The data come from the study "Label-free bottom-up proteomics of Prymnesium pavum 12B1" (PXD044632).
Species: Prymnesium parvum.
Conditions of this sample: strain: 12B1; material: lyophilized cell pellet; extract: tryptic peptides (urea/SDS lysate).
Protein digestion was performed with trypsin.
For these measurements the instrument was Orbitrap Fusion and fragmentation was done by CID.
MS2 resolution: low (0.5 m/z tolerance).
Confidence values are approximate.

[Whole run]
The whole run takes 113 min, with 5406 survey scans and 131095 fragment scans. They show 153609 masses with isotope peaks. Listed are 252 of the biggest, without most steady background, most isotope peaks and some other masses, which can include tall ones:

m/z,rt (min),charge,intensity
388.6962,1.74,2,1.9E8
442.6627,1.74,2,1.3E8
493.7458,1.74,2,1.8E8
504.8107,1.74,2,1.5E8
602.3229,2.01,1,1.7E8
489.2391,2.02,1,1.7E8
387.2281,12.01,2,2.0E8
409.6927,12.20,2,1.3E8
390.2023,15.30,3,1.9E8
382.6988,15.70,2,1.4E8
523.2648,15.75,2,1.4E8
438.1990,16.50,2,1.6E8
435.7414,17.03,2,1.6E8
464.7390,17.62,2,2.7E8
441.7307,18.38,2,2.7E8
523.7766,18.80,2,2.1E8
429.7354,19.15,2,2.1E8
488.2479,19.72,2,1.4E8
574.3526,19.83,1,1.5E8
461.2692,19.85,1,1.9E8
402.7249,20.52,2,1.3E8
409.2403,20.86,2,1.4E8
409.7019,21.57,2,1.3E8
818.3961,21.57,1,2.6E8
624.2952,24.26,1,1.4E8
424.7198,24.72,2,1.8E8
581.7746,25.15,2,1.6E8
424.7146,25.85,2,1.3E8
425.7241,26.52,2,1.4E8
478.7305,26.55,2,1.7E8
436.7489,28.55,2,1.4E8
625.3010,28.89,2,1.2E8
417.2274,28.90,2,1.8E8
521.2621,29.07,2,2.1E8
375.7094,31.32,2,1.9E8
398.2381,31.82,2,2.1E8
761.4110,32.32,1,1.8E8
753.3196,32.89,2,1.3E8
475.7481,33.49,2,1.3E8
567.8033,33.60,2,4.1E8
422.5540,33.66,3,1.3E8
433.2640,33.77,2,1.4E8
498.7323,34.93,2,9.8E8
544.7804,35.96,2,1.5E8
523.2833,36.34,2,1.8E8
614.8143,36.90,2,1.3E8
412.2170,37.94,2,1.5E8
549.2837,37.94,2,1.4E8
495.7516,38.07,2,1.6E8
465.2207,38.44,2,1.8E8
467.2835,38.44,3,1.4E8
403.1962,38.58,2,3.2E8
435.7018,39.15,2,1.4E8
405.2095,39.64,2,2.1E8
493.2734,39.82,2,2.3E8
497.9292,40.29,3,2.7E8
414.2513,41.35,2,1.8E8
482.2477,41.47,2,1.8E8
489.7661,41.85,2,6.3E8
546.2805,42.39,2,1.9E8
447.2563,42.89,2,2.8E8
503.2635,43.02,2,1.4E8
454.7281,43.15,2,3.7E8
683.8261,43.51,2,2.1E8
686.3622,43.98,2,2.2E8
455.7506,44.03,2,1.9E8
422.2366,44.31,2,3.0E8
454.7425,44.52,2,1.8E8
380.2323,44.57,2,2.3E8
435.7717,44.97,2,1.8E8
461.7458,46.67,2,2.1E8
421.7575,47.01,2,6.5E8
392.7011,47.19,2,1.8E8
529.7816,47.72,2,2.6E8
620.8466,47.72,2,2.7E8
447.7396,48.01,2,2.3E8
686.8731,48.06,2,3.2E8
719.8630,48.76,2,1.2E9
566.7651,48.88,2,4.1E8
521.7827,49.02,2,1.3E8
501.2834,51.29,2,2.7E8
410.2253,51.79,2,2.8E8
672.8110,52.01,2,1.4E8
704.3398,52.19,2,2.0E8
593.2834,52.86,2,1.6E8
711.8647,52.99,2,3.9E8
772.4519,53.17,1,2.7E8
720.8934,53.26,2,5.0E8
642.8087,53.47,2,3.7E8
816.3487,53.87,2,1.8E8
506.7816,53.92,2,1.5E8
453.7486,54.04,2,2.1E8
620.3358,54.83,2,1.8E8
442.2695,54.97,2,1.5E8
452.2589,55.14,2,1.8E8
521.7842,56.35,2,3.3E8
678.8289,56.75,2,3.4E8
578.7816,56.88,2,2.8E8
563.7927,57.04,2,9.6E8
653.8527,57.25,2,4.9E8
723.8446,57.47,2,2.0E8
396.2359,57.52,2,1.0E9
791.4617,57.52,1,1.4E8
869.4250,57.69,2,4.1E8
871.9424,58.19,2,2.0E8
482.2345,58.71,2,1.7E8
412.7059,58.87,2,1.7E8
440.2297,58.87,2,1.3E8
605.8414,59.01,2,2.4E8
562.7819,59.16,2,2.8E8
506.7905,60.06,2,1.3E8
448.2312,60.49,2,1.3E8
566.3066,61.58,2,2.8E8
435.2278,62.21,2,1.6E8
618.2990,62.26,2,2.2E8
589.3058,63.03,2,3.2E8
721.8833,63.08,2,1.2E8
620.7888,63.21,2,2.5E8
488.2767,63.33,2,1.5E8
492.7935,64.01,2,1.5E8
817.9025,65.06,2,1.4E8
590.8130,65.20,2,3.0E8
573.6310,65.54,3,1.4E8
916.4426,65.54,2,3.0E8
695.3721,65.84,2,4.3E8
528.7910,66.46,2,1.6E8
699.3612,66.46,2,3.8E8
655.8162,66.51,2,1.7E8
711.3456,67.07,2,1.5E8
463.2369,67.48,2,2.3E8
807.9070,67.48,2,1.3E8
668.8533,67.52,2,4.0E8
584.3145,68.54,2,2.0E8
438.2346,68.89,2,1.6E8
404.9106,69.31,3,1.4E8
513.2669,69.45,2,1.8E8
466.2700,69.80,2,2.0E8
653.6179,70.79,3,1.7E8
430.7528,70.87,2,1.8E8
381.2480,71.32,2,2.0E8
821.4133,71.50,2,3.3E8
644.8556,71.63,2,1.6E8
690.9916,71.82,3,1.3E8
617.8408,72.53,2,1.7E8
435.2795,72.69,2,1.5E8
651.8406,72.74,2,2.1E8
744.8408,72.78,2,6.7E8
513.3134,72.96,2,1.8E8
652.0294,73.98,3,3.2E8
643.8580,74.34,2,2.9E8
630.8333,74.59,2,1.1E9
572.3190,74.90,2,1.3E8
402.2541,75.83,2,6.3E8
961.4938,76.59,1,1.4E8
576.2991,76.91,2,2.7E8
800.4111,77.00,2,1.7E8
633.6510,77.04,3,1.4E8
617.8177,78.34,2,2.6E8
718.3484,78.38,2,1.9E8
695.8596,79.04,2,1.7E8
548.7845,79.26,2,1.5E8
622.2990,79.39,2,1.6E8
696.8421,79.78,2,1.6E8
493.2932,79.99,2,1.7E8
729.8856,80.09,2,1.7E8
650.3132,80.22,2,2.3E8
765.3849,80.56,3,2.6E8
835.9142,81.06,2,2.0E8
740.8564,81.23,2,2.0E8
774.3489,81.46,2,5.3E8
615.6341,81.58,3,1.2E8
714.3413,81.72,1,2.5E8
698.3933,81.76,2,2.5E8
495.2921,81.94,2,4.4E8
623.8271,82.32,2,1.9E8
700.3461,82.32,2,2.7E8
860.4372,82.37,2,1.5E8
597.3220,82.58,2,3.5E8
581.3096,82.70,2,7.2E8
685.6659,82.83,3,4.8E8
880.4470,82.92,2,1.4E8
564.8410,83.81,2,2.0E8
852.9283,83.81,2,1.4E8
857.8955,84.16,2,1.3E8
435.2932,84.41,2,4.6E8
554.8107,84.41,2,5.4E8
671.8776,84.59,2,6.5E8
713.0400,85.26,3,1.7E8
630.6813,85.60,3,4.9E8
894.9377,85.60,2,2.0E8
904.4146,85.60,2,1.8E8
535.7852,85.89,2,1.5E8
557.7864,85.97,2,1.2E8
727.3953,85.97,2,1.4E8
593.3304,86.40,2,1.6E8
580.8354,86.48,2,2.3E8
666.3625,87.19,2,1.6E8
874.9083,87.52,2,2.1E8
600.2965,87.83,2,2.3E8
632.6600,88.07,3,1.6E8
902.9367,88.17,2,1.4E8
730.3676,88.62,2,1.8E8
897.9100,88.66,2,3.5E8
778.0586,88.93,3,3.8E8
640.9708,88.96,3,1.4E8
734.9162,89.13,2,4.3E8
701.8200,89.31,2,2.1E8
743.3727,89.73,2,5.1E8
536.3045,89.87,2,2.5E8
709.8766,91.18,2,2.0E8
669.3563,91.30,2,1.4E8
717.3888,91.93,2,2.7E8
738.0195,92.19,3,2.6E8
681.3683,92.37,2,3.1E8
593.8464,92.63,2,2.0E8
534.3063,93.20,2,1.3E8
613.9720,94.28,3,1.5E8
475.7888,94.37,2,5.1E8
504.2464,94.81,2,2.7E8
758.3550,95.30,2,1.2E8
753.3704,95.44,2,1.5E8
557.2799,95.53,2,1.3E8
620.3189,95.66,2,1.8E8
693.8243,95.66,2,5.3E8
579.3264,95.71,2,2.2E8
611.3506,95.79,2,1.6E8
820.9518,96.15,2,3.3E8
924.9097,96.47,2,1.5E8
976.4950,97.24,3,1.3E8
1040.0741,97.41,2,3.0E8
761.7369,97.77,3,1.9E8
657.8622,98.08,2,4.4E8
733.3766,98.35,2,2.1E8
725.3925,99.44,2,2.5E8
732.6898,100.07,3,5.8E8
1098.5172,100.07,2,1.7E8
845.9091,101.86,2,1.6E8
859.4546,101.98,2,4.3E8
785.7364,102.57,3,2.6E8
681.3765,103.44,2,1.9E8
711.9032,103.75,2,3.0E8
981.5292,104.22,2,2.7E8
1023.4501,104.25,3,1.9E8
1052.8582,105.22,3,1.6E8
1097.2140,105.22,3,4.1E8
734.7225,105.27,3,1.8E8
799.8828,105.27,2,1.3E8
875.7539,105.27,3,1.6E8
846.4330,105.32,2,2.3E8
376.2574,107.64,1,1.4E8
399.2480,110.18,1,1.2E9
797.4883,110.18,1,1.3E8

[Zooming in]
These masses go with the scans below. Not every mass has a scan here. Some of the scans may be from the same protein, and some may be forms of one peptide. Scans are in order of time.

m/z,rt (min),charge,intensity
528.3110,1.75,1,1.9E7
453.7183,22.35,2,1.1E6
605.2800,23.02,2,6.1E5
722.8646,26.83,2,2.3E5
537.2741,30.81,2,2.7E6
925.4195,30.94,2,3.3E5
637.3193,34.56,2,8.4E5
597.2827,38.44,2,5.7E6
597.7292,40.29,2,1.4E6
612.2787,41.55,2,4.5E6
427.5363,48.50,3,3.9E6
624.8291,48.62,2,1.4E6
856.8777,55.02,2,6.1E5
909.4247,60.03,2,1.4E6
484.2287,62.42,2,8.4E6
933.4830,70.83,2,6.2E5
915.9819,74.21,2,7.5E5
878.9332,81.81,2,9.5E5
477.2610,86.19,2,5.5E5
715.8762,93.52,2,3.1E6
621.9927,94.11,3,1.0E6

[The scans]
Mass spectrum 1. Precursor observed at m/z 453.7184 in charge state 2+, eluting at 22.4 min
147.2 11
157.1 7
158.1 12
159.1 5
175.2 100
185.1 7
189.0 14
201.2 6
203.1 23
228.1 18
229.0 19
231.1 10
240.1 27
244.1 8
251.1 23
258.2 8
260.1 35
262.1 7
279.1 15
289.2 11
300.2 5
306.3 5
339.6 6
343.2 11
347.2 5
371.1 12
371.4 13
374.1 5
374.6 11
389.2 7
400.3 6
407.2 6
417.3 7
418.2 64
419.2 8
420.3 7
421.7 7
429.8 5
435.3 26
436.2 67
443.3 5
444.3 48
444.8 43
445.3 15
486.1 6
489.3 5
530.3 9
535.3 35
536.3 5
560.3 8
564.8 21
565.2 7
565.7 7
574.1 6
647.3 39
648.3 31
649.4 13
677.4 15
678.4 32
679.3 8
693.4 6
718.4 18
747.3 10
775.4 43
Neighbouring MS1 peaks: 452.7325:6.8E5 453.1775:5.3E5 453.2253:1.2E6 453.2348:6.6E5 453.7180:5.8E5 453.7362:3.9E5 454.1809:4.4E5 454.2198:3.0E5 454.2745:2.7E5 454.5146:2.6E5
Peak labels:
147.2: y1
189.0: b2
260.1: b3 or y2
347.2: b4
400.3: b5-H2O
418.2: b5
419.2: b5 isotope
444.3: p-H2O(2+)
489.3: y4
560.3: y5
647.3: y6 or b7
718.4: y7
775.4: y8
Possible sequences:
1. MGASANDIK (confidence 0.99)

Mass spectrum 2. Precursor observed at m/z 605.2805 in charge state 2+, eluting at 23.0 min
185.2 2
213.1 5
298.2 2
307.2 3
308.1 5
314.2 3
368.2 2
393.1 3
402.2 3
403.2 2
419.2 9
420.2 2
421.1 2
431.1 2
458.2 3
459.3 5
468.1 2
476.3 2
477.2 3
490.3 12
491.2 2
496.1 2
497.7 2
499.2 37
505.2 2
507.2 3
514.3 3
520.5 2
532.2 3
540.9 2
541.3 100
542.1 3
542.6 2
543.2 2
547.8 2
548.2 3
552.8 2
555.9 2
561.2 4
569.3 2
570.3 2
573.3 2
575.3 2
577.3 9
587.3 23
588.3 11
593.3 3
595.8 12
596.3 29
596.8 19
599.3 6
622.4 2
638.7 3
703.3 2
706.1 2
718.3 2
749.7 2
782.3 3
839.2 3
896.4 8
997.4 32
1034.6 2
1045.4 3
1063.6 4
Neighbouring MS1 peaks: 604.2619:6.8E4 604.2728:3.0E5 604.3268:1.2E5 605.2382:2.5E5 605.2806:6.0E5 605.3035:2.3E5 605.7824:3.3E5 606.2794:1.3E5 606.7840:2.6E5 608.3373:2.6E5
Peak labels:
185.2: a2
213.1: b2
314.2: b3
393.1: y3
490.3: y4-NH3 or y9-H2O(2+)
499.2: y9(2+)
507.2: y4
570.3: b6-H2O
588.3: b6
596.3: p-H2O(2+)
622.4: y5
703.3: b7
782.3: y6
839.2: y7
896.4: y8
997.4: y9
1045.4: b10-H2O
1063.6: b10
Possible sequences:
1. LVTGGC(+57.02)DNM(+15.99)VK (confidence 0.99)

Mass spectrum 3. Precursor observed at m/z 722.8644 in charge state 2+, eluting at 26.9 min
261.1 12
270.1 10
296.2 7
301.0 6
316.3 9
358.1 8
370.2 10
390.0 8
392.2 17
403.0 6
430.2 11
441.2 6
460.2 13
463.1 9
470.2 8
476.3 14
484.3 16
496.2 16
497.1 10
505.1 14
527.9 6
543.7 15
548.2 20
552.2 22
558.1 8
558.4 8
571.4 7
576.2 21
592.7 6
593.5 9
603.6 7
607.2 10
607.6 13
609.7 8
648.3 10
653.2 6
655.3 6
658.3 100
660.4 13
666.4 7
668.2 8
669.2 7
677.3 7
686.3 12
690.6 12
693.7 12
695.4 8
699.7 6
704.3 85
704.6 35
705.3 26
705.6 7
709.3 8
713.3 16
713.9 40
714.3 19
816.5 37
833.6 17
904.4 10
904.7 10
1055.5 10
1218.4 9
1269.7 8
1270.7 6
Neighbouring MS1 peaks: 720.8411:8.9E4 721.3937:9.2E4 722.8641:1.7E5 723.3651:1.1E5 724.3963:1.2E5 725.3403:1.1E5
Peak labels:
261.1: y3
390.0: y4
470.2: b4
552.2: y11(2+)
666.4: y13(2+)
704.3: y7
713.9: p-H2O(2+)
816.5: y8-NH3
833.6: y8
904.4: y9
1055.5: b10
1218.4: y12
Possible sequences:
1. LLDQAAEGEKEGGK (confidence 0.95)

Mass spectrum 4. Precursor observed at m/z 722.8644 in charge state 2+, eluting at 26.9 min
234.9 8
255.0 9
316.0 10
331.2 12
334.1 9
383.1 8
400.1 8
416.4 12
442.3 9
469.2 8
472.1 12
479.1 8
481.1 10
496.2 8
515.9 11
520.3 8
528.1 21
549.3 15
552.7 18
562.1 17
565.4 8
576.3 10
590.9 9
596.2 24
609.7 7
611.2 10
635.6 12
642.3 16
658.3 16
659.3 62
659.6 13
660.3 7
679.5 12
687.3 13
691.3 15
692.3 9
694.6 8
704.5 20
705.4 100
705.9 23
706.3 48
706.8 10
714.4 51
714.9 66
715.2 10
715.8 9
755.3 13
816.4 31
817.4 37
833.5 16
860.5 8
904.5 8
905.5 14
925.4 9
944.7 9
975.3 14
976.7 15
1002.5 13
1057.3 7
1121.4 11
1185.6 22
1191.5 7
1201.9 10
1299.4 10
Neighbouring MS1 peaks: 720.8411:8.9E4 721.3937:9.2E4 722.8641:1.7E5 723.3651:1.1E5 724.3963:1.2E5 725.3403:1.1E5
Same precursor as scan 3 and at about the same time. The peaks in common include that scan's y7, y8 and y9.
Peak labels:
442.3: a4
609.7: y12(2+)
687.3: y7-NH3
704.5: y7
816.4: y8-NH3
833.5: y8
904.5: y9
975.3: y10
Possible sequences:
1. LLDQAAEGEKEGGK (confidence 0.75)

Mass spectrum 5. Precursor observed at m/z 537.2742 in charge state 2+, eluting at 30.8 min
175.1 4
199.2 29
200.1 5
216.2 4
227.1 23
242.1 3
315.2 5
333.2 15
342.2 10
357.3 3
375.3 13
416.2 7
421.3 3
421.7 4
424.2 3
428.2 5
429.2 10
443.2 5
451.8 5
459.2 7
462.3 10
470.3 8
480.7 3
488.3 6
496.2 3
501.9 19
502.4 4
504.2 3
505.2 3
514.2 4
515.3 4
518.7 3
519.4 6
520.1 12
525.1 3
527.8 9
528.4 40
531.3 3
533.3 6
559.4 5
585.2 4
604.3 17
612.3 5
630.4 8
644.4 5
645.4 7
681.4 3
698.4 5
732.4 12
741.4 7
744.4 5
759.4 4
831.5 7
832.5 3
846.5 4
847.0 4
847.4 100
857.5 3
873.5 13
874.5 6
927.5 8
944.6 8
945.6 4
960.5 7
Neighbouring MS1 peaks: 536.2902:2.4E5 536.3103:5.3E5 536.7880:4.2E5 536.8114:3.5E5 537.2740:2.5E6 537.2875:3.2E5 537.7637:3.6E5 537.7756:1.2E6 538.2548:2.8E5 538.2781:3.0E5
Against scan 3, this peptide measures about 371.18 Da lighter. Recurring here: scan 3's b4. Shifted by that mass: scan 3's y7 to 333.2 (y3 here), y8 to 462.3 (y4 here), y9 to 533.3 (y5 here), y12 to 847.4 (y8 here).
Peak labels:
199.2: a2
227.1: b2
315.2: y3-H2O
333.2: y3
342.2: b3
424.2: y8(2+)
462.3: y4
470.3: b4
528.4: p-H2O(2+)
533.3: y5
604.3: y6
612.3: b6
732.4: y7
741.4: b7
847.4: y8
927.5: b9
960.5: y9
Possible sequences:
1. LLDQAAEGEK (confidence 0.99)

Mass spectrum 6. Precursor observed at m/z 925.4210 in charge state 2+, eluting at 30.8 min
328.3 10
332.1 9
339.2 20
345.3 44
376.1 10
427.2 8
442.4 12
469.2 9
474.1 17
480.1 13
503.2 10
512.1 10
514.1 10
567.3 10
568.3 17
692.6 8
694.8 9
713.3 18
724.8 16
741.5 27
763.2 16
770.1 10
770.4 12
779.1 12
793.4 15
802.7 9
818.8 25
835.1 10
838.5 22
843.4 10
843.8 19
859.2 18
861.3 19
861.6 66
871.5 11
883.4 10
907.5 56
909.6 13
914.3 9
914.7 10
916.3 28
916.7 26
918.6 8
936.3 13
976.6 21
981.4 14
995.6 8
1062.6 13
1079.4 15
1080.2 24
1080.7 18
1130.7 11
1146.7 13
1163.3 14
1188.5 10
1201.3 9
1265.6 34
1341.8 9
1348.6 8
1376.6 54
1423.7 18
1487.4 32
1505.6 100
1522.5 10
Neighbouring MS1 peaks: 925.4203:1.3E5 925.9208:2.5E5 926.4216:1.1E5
Peak labels:
328.3: a4 or y3-NH3
339.2: b4-NH3
345.3: y3
427.2: b5
474.1: y4
514.1: b6
567.3: b7-H2O
568.3: b7-NH3
713.3: y7
770.4: y8
861.3: b9-H2O
914.3: y10
916.3: p-H2O(2+)
936.3: b10
1265.6: y13
1376.6: b16
1423.7: y15
1505.6: b17
Possible sequences:
1. NVAAASAM(+15.99)M(+15.99)GGSGPAAEPTK (confidence 0.90)

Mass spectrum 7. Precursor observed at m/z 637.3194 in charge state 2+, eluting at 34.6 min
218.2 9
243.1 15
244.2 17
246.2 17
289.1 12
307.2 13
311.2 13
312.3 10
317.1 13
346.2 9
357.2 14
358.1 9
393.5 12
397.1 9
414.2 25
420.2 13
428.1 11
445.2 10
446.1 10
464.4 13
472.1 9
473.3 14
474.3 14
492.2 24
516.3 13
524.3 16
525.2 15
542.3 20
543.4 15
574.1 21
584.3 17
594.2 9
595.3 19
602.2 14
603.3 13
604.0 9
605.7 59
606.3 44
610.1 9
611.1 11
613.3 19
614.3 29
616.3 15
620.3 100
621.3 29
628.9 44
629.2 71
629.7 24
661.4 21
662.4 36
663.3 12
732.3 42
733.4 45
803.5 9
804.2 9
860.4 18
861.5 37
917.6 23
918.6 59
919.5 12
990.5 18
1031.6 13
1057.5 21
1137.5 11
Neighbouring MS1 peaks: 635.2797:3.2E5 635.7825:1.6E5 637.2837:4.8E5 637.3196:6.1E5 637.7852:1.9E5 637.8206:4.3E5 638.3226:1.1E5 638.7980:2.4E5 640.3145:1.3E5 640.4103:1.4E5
Peak labels:
218.2: y2
244.2: b3
317.1: y3
357.2: b4
414.2: b5
445.2: y4
524.3: b7-H2O
542.3: b7
595.3: b8-H2O
613.3: b8
629.2: p-NH3(2+)
661.4: y6
732.3: y7
803.5: y8
860.4: y9
917.6: y10
Possible sequences:
1. GGELGGAASEQVAK (confidence 0.99)

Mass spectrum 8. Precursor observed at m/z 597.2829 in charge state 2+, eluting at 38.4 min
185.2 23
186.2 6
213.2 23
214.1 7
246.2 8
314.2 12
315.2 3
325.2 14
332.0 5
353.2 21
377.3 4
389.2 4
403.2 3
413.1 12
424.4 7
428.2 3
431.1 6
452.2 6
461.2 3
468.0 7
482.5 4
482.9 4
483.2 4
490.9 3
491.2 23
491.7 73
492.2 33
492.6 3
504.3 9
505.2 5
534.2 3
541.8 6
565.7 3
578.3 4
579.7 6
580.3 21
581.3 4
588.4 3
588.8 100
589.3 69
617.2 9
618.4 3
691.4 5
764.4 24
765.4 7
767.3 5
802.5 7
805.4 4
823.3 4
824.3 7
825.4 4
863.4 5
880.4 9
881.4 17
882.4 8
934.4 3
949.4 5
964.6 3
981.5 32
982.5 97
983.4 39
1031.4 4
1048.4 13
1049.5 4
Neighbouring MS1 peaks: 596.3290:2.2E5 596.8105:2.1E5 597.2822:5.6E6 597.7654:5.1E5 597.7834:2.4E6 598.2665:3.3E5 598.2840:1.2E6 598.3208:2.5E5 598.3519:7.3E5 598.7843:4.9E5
Relative to scan 2, the neutral mass is about 16.00 Da lighter. The peaks in common include that scan's b2 and b3. Shifted by that mass: that scan's y3 to 377.3, y4 to 491.2, y7 to 823.3, y8 to 880.4, y9 to 981.5.
Peak labels:
185.2: a2
213.2: b2
246.2: y2
314.2: b3
353.2: b4-H2O
377.3: y3
428.2: b5
491.2: y4
805.4: y7-H2O
823.3: y7
863.4: y8-NH3
880.4: y8
981.5: y9
Possible sequences:
1. LVTGGC(+57.02)DNMVK (confidence 0.99)

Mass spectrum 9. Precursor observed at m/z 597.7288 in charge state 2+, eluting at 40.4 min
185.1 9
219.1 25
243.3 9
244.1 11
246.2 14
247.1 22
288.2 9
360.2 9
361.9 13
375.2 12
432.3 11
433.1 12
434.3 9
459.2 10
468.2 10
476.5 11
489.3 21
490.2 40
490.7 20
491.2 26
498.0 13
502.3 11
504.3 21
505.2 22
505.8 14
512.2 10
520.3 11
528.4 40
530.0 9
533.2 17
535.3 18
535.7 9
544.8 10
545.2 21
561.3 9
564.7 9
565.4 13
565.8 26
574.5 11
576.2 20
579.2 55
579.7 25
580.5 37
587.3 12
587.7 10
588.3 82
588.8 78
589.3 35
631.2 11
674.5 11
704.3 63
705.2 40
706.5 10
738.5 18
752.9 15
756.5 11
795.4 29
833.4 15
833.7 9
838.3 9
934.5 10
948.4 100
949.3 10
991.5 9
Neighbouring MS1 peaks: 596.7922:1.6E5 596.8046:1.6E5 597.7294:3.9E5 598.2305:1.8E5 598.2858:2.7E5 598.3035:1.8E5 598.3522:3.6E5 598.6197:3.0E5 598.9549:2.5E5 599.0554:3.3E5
Peak labels:
219.1: a2
246.2: y2
247.1: b2
361.9: b3
375.2: y3
490.2: y4
588.8: p-H2O(2+)
704.3: y6
833.4: y7
948.4: y8
Possible sequences:
1. DMDEDVDEAR (confidence 0.99)

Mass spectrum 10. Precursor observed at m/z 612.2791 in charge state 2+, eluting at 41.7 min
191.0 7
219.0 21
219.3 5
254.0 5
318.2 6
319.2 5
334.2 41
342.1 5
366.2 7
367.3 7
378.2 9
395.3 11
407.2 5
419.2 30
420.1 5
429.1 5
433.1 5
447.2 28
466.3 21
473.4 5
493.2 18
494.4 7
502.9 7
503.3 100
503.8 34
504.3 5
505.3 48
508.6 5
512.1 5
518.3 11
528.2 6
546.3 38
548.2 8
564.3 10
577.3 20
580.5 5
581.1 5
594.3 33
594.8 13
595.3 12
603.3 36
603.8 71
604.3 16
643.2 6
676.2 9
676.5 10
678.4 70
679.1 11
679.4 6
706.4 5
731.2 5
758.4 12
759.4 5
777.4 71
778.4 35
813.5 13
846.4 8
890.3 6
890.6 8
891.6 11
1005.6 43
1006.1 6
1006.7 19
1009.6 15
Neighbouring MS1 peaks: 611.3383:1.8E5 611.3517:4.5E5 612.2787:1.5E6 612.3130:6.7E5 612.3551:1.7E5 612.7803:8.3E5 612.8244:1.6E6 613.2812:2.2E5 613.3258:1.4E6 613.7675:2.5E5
Peak labels:
219.0: b2
334.2: b3
378.2: y4
419.2: a4
429.1: b4-H2O
447.2: b4
493.2: y5
494.4: y5 isotope
503.3: y10(2+)
518.3: a5
528.2: b5-H2O
546.3: b5
564.3: y6
603.8: p-H2O(2+)
643.2: b6-NH3
678.4: y7
777.4: y8
778.4: y8 isotope
846.4: b8
890.6: y9
1005.6: y10
Possible sequences:
1. SMDIVNADGSSK (confidence 0.99)

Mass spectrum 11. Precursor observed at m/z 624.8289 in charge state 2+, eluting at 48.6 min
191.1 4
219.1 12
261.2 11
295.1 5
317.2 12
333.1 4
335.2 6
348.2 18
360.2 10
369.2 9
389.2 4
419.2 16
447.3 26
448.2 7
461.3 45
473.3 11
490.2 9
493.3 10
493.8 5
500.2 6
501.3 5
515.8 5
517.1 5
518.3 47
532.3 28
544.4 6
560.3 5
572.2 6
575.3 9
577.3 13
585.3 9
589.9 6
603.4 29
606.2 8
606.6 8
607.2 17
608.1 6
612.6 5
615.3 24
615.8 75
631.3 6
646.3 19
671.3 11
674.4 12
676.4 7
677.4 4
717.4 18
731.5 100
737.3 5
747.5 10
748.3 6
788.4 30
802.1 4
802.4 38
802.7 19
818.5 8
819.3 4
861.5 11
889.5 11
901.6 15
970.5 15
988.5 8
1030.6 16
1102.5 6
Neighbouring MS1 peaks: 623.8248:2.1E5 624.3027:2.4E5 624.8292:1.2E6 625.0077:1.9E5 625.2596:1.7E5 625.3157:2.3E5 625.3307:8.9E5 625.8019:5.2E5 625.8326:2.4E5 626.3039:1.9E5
Peak labels:
191.1: a2
219.1: b2
261.2: y2
348.2: b3
360.2: y3
419.2: a4
447.3: b4
448.2: b4 isotope
461.3: y4
490.2: a5
500.2: b5-H2O
515.8: y11(2+)
518.3: b5
532.3: y5
575.3: b6
585.3: y6-H2O
603.4: y6
615.8: p-H2O(2+)
646.3: b7
674.4: y7
717.4: b8
731.5: y8
788.4: b9
802.4: y9
861.5: a10
889.5: b10
901.6: y10
970.5: b11-H2O
988.5: b11
1030.6: y11
1102.5: b12
Possible sequences:
1. FAEVAGAAATVNK (confidence 0.99)

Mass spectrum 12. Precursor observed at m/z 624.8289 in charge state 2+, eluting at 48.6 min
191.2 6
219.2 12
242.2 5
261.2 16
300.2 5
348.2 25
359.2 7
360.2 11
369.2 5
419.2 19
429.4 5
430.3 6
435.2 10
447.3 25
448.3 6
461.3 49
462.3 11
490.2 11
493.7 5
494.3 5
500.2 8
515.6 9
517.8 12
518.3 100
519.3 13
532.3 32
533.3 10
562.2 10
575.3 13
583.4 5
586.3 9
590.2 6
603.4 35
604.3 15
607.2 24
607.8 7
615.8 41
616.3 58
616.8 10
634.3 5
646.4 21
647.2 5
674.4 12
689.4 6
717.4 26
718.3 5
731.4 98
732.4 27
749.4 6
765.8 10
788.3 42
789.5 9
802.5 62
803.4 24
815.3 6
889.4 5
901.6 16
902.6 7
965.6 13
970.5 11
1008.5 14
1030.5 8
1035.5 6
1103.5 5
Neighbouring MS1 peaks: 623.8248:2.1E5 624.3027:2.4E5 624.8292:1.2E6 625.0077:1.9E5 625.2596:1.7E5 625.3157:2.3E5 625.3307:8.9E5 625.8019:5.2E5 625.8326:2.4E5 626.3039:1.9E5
Same precursor as scan 11 and at about the same time. Recurring here: that scan's y4, y5, y6, y7, y8, y9, y10 and y11.
Peak labels:
191.2: a2
219.2: b2
261.2: y2
348.2: b3
360.2: y3
419.2: a4
429.4: b4-H2O
447.3: b4
448.3: b4 isotope
461.3: y4
462.3: y4 isotope
500.2: b5-H2O
518.3: b5
519.3: b5 isotope
532.3: y5
533.3: y5 isotope
575.3: b6
586.3: y6-NH3
603.4: y6
604.3: y6 isotope
616.3: p-H2O(2+)
646.4: b7
647.2: b7 isotope
674.4: y7
689.4: a8
717.4: b8
718.3: b8 isotope
731.4: y8
732.4: y8 isotope
788.3: b9
789.5: b9 isotope
802.5: y9
803.4: y9 isotope
889.4: b10
901.6: y10
902.6: y10 isotope
970.5: b11-H2O
1030.5: y11
Possible sequences:
1. FAEVAGAAATVNK (confidence 0.99)

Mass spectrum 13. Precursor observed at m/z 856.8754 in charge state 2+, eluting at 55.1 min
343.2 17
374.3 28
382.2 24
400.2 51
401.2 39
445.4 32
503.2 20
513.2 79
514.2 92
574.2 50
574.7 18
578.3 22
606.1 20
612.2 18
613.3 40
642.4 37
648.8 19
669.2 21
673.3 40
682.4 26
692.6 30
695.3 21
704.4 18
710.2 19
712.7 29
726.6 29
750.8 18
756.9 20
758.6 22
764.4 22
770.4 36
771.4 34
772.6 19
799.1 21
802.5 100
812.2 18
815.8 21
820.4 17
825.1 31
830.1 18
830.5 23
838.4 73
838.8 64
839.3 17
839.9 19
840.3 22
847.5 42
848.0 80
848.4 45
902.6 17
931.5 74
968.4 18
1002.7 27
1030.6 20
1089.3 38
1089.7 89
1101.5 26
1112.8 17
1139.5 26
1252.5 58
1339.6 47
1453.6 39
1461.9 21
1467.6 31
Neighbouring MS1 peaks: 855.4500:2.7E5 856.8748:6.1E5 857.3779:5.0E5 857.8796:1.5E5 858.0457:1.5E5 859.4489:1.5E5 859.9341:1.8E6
Peak labels:
374.3: y3 or b3
445.4: y4
574.2: y5
606.1: b5-H2O
673.3: y6
764.4: b7-H2O
802.5: y7
848.0: p-H2O(2+)
931.5: y8
1002.7: y9
1089.7: y10
1139.5: b10
1252.5: y11
1339.6: y12
1453.6: y13
1467.6: b13
Possible sequences:
1. VC(+57.02)NSYSAEEVEAQAR (confidence 0.99)

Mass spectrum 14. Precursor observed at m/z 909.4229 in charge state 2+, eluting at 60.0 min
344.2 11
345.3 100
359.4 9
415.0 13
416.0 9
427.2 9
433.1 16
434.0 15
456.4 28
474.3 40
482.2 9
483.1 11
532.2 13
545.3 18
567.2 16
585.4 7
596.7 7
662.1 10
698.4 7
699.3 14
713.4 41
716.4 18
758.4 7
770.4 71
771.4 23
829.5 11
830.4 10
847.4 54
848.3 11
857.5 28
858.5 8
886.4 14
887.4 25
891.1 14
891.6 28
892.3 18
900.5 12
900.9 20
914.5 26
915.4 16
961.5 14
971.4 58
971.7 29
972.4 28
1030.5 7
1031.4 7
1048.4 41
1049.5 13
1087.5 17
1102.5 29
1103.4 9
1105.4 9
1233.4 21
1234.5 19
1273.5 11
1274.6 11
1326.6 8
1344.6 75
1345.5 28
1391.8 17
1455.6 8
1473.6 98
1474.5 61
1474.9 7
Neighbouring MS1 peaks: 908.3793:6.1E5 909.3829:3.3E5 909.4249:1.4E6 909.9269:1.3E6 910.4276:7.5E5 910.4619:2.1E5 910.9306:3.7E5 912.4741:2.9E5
Relative to scan 6, the neutral mass is about 32.00 Da lighter. Recurring here: that scan's b5, y3, y4, y7, y8 and y10. Moved by the same mass: scan 6's b16 to 1344.6, b17 to 1473.6.
Peak labels:
345.3: y3
427.2: b5
474.3: y4
545.3: y5
567.2: b7-H2O
585.4: b7
698.4: b8-H2O
699.3: b8-NH3
713.4: y7
716.4: b8
758.4: y17-H2O(2+)
770.4: y8
771.4: y8 isotope
829.5: b9-H2O
847.4: b9
848.3: b9 isotope
857.5: y9
858.5: y9 isotope
886.4: b10-H2O
887.4: b10-NH3
900.5: p-H2O(2+)
914.5: y10
915.4: y10 isotope
961.5: b11
971.4: y11
1030.5: b12-H2O
1031.4: b12-NH3
1048.4: b12
1049.5: b12 isotope
1087.5: b13-H2O
1102.5: y12
1103.4: y12 isotope
1105.4: b13
1273.5: b15
1274.6: b15 isotope
1326.6: b16-H2O
1344.6: b16
1345.5: b16 isotope
1455.6: b17-H2O
1473.6: b17
1474.5: b17 isotope
Possible sequences:
1. NVAAASAMMGGSGPAAEPTK (confidence 0.99)

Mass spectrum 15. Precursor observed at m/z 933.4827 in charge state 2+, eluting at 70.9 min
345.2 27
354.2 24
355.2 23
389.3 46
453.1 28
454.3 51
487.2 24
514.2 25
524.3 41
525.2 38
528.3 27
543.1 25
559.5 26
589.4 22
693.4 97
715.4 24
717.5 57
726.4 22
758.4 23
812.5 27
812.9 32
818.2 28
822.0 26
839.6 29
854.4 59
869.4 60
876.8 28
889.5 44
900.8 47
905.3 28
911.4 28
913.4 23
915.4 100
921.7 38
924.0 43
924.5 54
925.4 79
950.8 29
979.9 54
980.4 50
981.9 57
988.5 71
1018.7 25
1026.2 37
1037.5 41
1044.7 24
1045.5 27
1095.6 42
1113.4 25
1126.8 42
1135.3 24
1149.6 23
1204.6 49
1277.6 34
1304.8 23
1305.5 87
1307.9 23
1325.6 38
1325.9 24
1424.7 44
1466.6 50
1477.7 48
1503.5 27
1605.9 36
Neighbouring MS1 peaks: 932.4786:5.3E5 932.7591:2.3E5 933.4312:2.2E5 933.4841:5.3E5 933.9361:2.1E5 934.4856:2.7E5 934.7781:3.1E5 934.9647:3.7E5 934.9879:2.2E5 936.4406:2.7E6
Peak labels:
389.3: y5
524.3: b5-NH3
589.4: y7
717.5: y9
812.9: y18(2+)
854.4: y10
876.8: y19(2+)
913.4: a9
924.5: p-H2O(2+)
925.4: y11
1095.6: y13
1149.6: b11
1277.6: b13
1325.6: y15
1424.7: y16
1477.7: b15
1605.9: b17
Possible sequences:
1. IQSLVDDAVAHGATVGAGGK (confidence 0.99)

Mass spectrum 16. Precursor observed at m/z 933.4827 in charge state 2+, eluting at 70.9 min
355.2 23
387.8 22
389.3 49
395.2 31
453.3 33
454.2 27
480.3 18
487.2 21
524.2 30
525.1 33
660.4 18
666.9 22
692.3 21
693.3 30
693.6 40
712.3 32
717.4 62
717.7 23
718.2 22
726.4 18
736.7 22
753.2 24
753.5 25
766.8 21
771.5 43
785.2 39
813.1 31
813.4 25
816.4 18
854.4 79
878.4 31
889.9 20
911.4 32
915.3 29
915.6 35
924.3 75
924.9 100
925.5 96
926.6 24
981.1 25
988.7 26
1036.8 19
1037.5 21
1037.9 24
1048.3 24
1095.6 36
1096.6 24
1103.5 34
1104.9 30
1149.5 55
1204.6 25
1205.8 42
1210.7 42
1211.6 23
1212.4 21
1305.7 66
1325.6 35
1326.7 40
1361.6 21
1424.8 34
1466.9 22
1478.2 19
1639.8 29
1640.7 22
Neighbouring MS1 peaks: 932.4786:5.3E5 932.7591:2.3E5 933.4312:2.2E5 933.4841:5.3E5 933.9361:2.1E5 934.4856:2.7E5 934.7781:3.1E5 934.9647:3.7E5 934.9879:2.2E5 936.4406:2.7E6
The same precursor as scan 15 and at about the same time. Recurring here: that scan's y5, y9, y10, y11, y13, y15, y16 and y18(2+).
Peak labels:
389.3: y5
524.2: b5-NH3
660.4: y8
717.4: y9
753.5: b7-H2O
771.5: b7
813.1: y18(2+)
854.4: y10
924.9: p-H2O(2+)
925.5: y11
926.6: y11 isotope
1095.6: y13
1096.6: y13 isotope
1149.5: b11
1210.7: y14
1211.6: y14 isotope
1325.6: y15
1361.6: b14-NH3
1424.8: y16
Possible sequences:
1. IQSLVDDAVAHGATVGAGGK (confidence 0.99)

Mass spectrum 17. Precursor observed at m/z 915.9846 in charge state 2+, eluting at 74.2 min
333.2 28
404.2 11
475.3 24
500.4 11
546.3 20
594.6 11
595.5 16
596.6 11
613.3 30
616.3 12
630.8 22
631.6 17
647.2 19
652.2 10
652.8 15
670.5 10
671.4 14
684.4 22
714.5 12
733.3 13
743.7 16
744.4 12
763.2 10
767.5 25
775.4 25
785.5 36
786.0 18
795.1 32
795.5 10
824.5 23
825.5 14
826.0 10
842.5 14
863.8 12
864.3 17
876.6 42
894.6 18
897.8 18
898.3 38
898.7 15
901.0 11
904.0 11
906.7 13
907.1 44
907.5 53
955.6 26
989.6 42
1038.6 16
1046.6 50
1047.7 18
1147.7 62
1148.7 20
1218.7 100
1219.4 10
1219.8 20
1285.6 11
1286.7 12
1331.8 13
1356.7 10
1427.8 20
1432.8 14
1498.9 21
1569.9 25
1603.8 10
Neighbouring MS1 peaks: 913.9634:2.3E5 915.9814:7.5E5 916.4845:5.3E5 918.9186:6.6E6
Peak labels:
333.2: y3
404.2: y4
475.3: y5
500.4: b5
546.3: y6
613.3: b6
647.2: y7
684.4: b7
767.5: b8-H2O
775.4: y8
785.5: b8
824.5: b9-H2O
825.5: b9-H2O isotope
842.5: b9
876.6: y9
907.1: p-H2O(2+)
955.6: b10
989.6: y10
1038.6: b11-H2O
1046.6: y11
1047.7: y11 isotope
1147.7: y12
1148.7: y12 isotope
1218.7: y13
1285.6: b13
1331.8: y14
1356.7: b14
1427.8: b15
1432.8: y15
1498.9: b16
1569.9: b17
Possible sequences:
1. AAQQTIATGLTQTAAAASR (confidence 0.99)

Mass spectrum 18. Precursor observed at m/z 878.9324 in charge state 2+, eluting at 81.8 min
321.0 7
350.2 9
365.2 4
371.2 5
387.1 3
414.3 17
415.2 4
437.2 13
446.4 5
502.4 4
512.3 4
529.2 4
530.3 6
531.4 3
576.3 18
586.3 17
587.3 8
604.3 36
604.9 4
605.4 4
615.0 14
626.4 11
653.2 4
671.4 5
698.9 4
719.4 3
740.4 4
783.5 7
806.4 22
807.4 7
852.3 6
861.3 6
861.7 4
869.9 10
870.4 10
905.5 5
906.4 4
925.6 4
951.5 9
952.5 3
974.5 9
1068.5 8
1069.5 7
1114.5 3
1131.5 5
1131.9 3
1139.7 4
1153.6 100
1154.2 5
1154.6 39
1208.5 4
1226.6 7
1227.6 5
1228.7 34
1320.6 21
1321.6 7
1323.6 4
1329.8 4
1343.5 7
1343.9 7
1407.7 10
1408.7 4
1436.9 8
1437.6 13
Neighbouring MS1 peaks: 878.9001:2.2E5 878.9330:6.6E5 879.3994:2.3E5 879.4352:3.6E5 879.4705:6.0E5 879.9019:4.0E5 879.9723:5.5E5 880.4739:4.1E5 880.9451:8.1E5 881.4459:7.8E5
Peak labels:
414.3: y4
415.2: y4 isotope
512.3: y5-NH3
576.3: a7
586.3: b7-H2O
604.3: b7
626.4: y6
869.9: p-H2O(2+)
925.6: y9
1114.5: b12-NH3
1131.5: b12
1153.6: y11
1228.7: b13
1323.6: y13
1343.5: b14
Possible sequences:
1. AAGFSGIPMGNQPDPGIK (confidence 0.90)

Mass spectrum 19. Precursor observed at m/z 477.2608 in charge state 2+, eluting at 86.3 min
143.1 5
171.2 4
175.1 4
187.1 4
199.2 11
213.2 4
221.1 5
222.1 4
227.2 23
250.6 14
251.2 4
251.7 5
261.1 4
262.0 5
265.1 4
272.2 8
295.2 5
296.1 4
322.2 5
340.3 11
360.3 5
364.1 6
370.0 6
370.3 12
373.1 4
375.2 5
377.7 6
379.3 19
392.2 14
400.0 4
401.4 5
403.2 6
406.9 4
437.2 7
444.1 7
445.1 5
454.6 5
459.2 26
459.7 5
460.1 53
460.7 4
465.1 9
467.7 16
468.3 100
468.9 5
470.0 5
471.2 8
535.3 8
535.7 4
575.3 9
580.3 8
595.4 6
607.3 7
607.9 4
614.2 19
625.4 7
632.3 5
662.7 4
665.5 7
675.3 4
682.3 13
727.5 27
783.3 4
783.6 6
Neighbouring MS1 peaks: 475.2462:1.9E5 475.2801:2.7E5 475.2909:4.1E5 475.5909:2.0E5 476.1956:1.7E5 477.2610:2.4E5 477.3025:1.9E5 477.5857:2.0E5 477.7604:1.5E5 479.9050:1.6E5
Peak labels:
143.1: a2
171.2: b2
175.1: y1
272.2: b3
322.2: y2
379.3: y3
392.2: y7(2+)
468.3: p-H2O(2+)
535.3: y5
575.3: b6
614.2: b7-H2O
632.3: b7
682.3: y6
Possible sequences:
1. GLTFGVGFR (confidence 0.99)

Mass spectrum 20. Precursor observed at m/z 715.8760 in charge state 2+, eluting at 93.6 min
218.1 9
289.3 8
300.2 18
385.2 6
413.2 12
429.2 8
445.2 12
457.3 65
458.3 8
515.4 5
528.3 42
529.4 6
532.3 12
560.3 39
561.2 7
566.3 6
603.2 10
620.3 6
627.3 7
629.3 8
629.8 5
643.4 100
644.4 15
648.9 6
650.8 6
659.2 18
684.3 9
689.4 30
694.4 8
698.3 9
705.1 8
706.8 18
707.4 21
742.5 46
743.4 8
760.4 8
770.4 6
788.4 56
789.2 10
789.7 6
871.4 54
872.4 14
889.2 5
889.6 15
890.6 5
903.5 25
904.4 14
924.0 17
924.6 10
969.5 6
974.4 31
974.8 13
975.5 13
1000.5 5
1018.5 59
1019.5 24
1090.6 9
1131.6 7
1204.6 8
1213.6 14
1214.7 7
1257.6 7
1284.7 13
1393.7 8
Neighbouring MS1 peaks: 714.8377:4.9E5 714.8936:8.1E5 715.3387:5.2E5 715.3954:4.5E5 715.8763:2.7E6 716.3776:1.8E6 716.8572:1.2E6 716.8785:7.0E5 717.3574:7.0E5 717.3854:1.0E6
Peak labels:
218.1: y2
289.3: y3
300.2: b3
385.2: a4
413.2: b4
457.3: y5
458.3: y5 isotope
528.3: y6
529.4: y6 isotope
532.3: a5
560.3: b5
561.2: b5 isotope
566.3: y11(2+)
643.4: y7
644.4: y7 isotope
689.4: b6
706.8: p-H2O(2+)
742.5: y8
743.4: y8 isotope
770.4: b7-H2O
788.4: b7
871.4: y9
872.4: y9 isotope
903.5: b8
904.4: b8 isotope
974.4: b9
1000.5: y10-H2O
1018.5: y10
1019.5: y10 isotope
1131.6: y11
1213.6: b12
1214.7: b12 isotope
1284.7: b13
Possible sequences:
1. GLELFEVDAPAAAK (confidence 0.99)

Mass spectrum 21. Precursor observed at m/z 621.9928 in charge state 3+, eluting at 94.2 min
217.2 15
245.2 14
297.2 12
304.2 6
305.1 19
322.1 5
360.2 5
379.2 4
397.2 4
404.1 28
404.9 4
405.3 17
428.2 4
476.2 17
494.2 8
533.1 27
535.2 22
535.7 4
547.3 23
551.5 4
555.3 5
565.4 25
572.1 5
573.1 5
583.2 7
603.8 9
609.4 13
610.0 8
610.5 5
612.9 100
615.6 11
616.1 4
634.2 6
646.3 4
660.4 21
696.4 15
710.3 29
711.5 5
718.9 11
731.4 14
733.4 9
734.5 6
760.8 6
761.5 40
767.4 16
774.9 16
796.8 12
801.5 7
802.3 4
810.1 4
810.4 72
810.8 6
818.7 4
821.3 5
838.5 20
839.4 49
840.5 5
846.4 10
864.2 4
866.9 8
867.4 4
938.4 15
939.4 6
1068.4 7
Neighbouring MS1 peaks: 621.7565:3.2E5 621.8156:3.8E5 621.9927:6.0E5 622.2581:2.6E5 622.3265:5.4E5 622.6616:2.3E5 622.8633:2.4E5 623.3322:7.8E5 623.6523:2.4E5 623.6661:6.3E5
Peak labels:
217.2: a2
245.2: b2
610.0: b13(2+)
616.1: p-H2O(3+)
646.3: y5
731.4: y14(2+)
733.4: y6
774.9: y15(2+)
810.4: y16(2+)
846.4: y7
866.9: y17(2+)
Possible sequences:
1. MLASSTDVAAALSEELKK (confidence 0.90)

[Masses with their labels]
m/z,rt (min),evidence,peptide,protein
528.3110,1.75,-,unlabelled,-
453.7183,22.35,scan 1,MGASANDIK,RRM domain-containing protein (A0AB34JIT6)
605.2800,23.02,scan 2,LVTGGC(+57.02)DNM(+15.99)VK,Protein SEC13 homolog (A0AB34K352)
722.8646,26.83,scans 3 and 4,LLDQAAEGEKEGGK,RRM domain-containing protein (A0AB34JER4)
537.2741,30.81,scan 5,LLDQAAEGEK,RRM domain-containing protein (A0AB34JER4)
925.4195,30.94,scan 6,NVAAASAM(+15.99)M(+15.99)GGSGPAAEPTK,RRM domain-containing protein (A0AB34JER4)
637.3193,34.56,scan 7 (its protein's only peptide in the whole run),GGELGGAASEQVAK,Polycystin cation channel PKD1/PKD2 domain-containing protein (A0AB34K4V1) (rests on one peptide)
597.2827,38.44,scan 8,LVTGGC(+57.02)DNMVK,Protein SEC13 homolog (A0AB34K352)
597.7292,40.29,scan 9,DMDEDVDEAR,RRM domain-containing protein (A0AB34JIT6)
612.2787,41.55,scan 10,SMDIVNADGSSK,Succinate dehydrogenase [ubiquinone] cytochrome b small subunit (A0AB34K567)
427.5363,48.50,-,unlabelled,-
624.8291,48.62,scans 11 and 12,FAEVAGAAATVNK,RRM domain-containing protein (A0AB34JER4)
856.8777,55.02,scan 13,VC(+57.02)NSYSAEEVEAQAR,Aminoglycoside phosphotransferase domain-containing protein (A0AB34J719)
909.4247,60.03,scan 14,NVAAASAMMGGSGPAAEPTK,RRM domain-containing protein (A0AB34JER4)
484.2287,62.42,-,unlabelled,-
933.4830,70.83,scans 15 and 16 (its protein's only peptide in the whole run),IQSLVDDAVAHGATVGAGGK,Aldehyde dehydrogenase domain-containing protein (A0AB34KC73) (rests on one peptide)
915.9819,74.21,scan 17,AAQQTIATGLTQTAAAASR,RRM domain-containing protein (A0AB34JIT6)
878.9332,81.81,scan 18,AAGFSGIPMGNQPDPGIK,RRM domain-containing protein (A0AB34JIT6)
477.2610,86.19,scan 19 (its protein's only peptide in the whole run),GLTFGVGFR,Apple domain-containing protein (A0AB34J6U5) (rests on one peptide)
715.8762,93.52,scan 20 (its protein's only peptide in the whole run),GLELFEVDAPAAAK,SUI1 domain-containing protein (A0AB34JAJ4) (rests on one peptide)
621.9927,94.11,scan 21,MLASSTDVAAALSEELKK,lycopene beta-cyclase (A0AB34IJT6)

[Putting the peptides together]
- Scans 1, 9, 17 and 18: 4 peptides of RRM domain-containing protein (AB1Y20_021630, A0AB34JIT6). These scans cover residues 54-63, 155-181 and 333-351 of its 447 residues.
- Scans 3, 5, 6, 11, 12 and 14: 4 peptides of RRM domain-containing protein (AB1Y20_023566, A0AB34JER4). These scans cover residues 7-20, 218-237 and 416-428 of its 452 residues. Scan 4 may belong here too.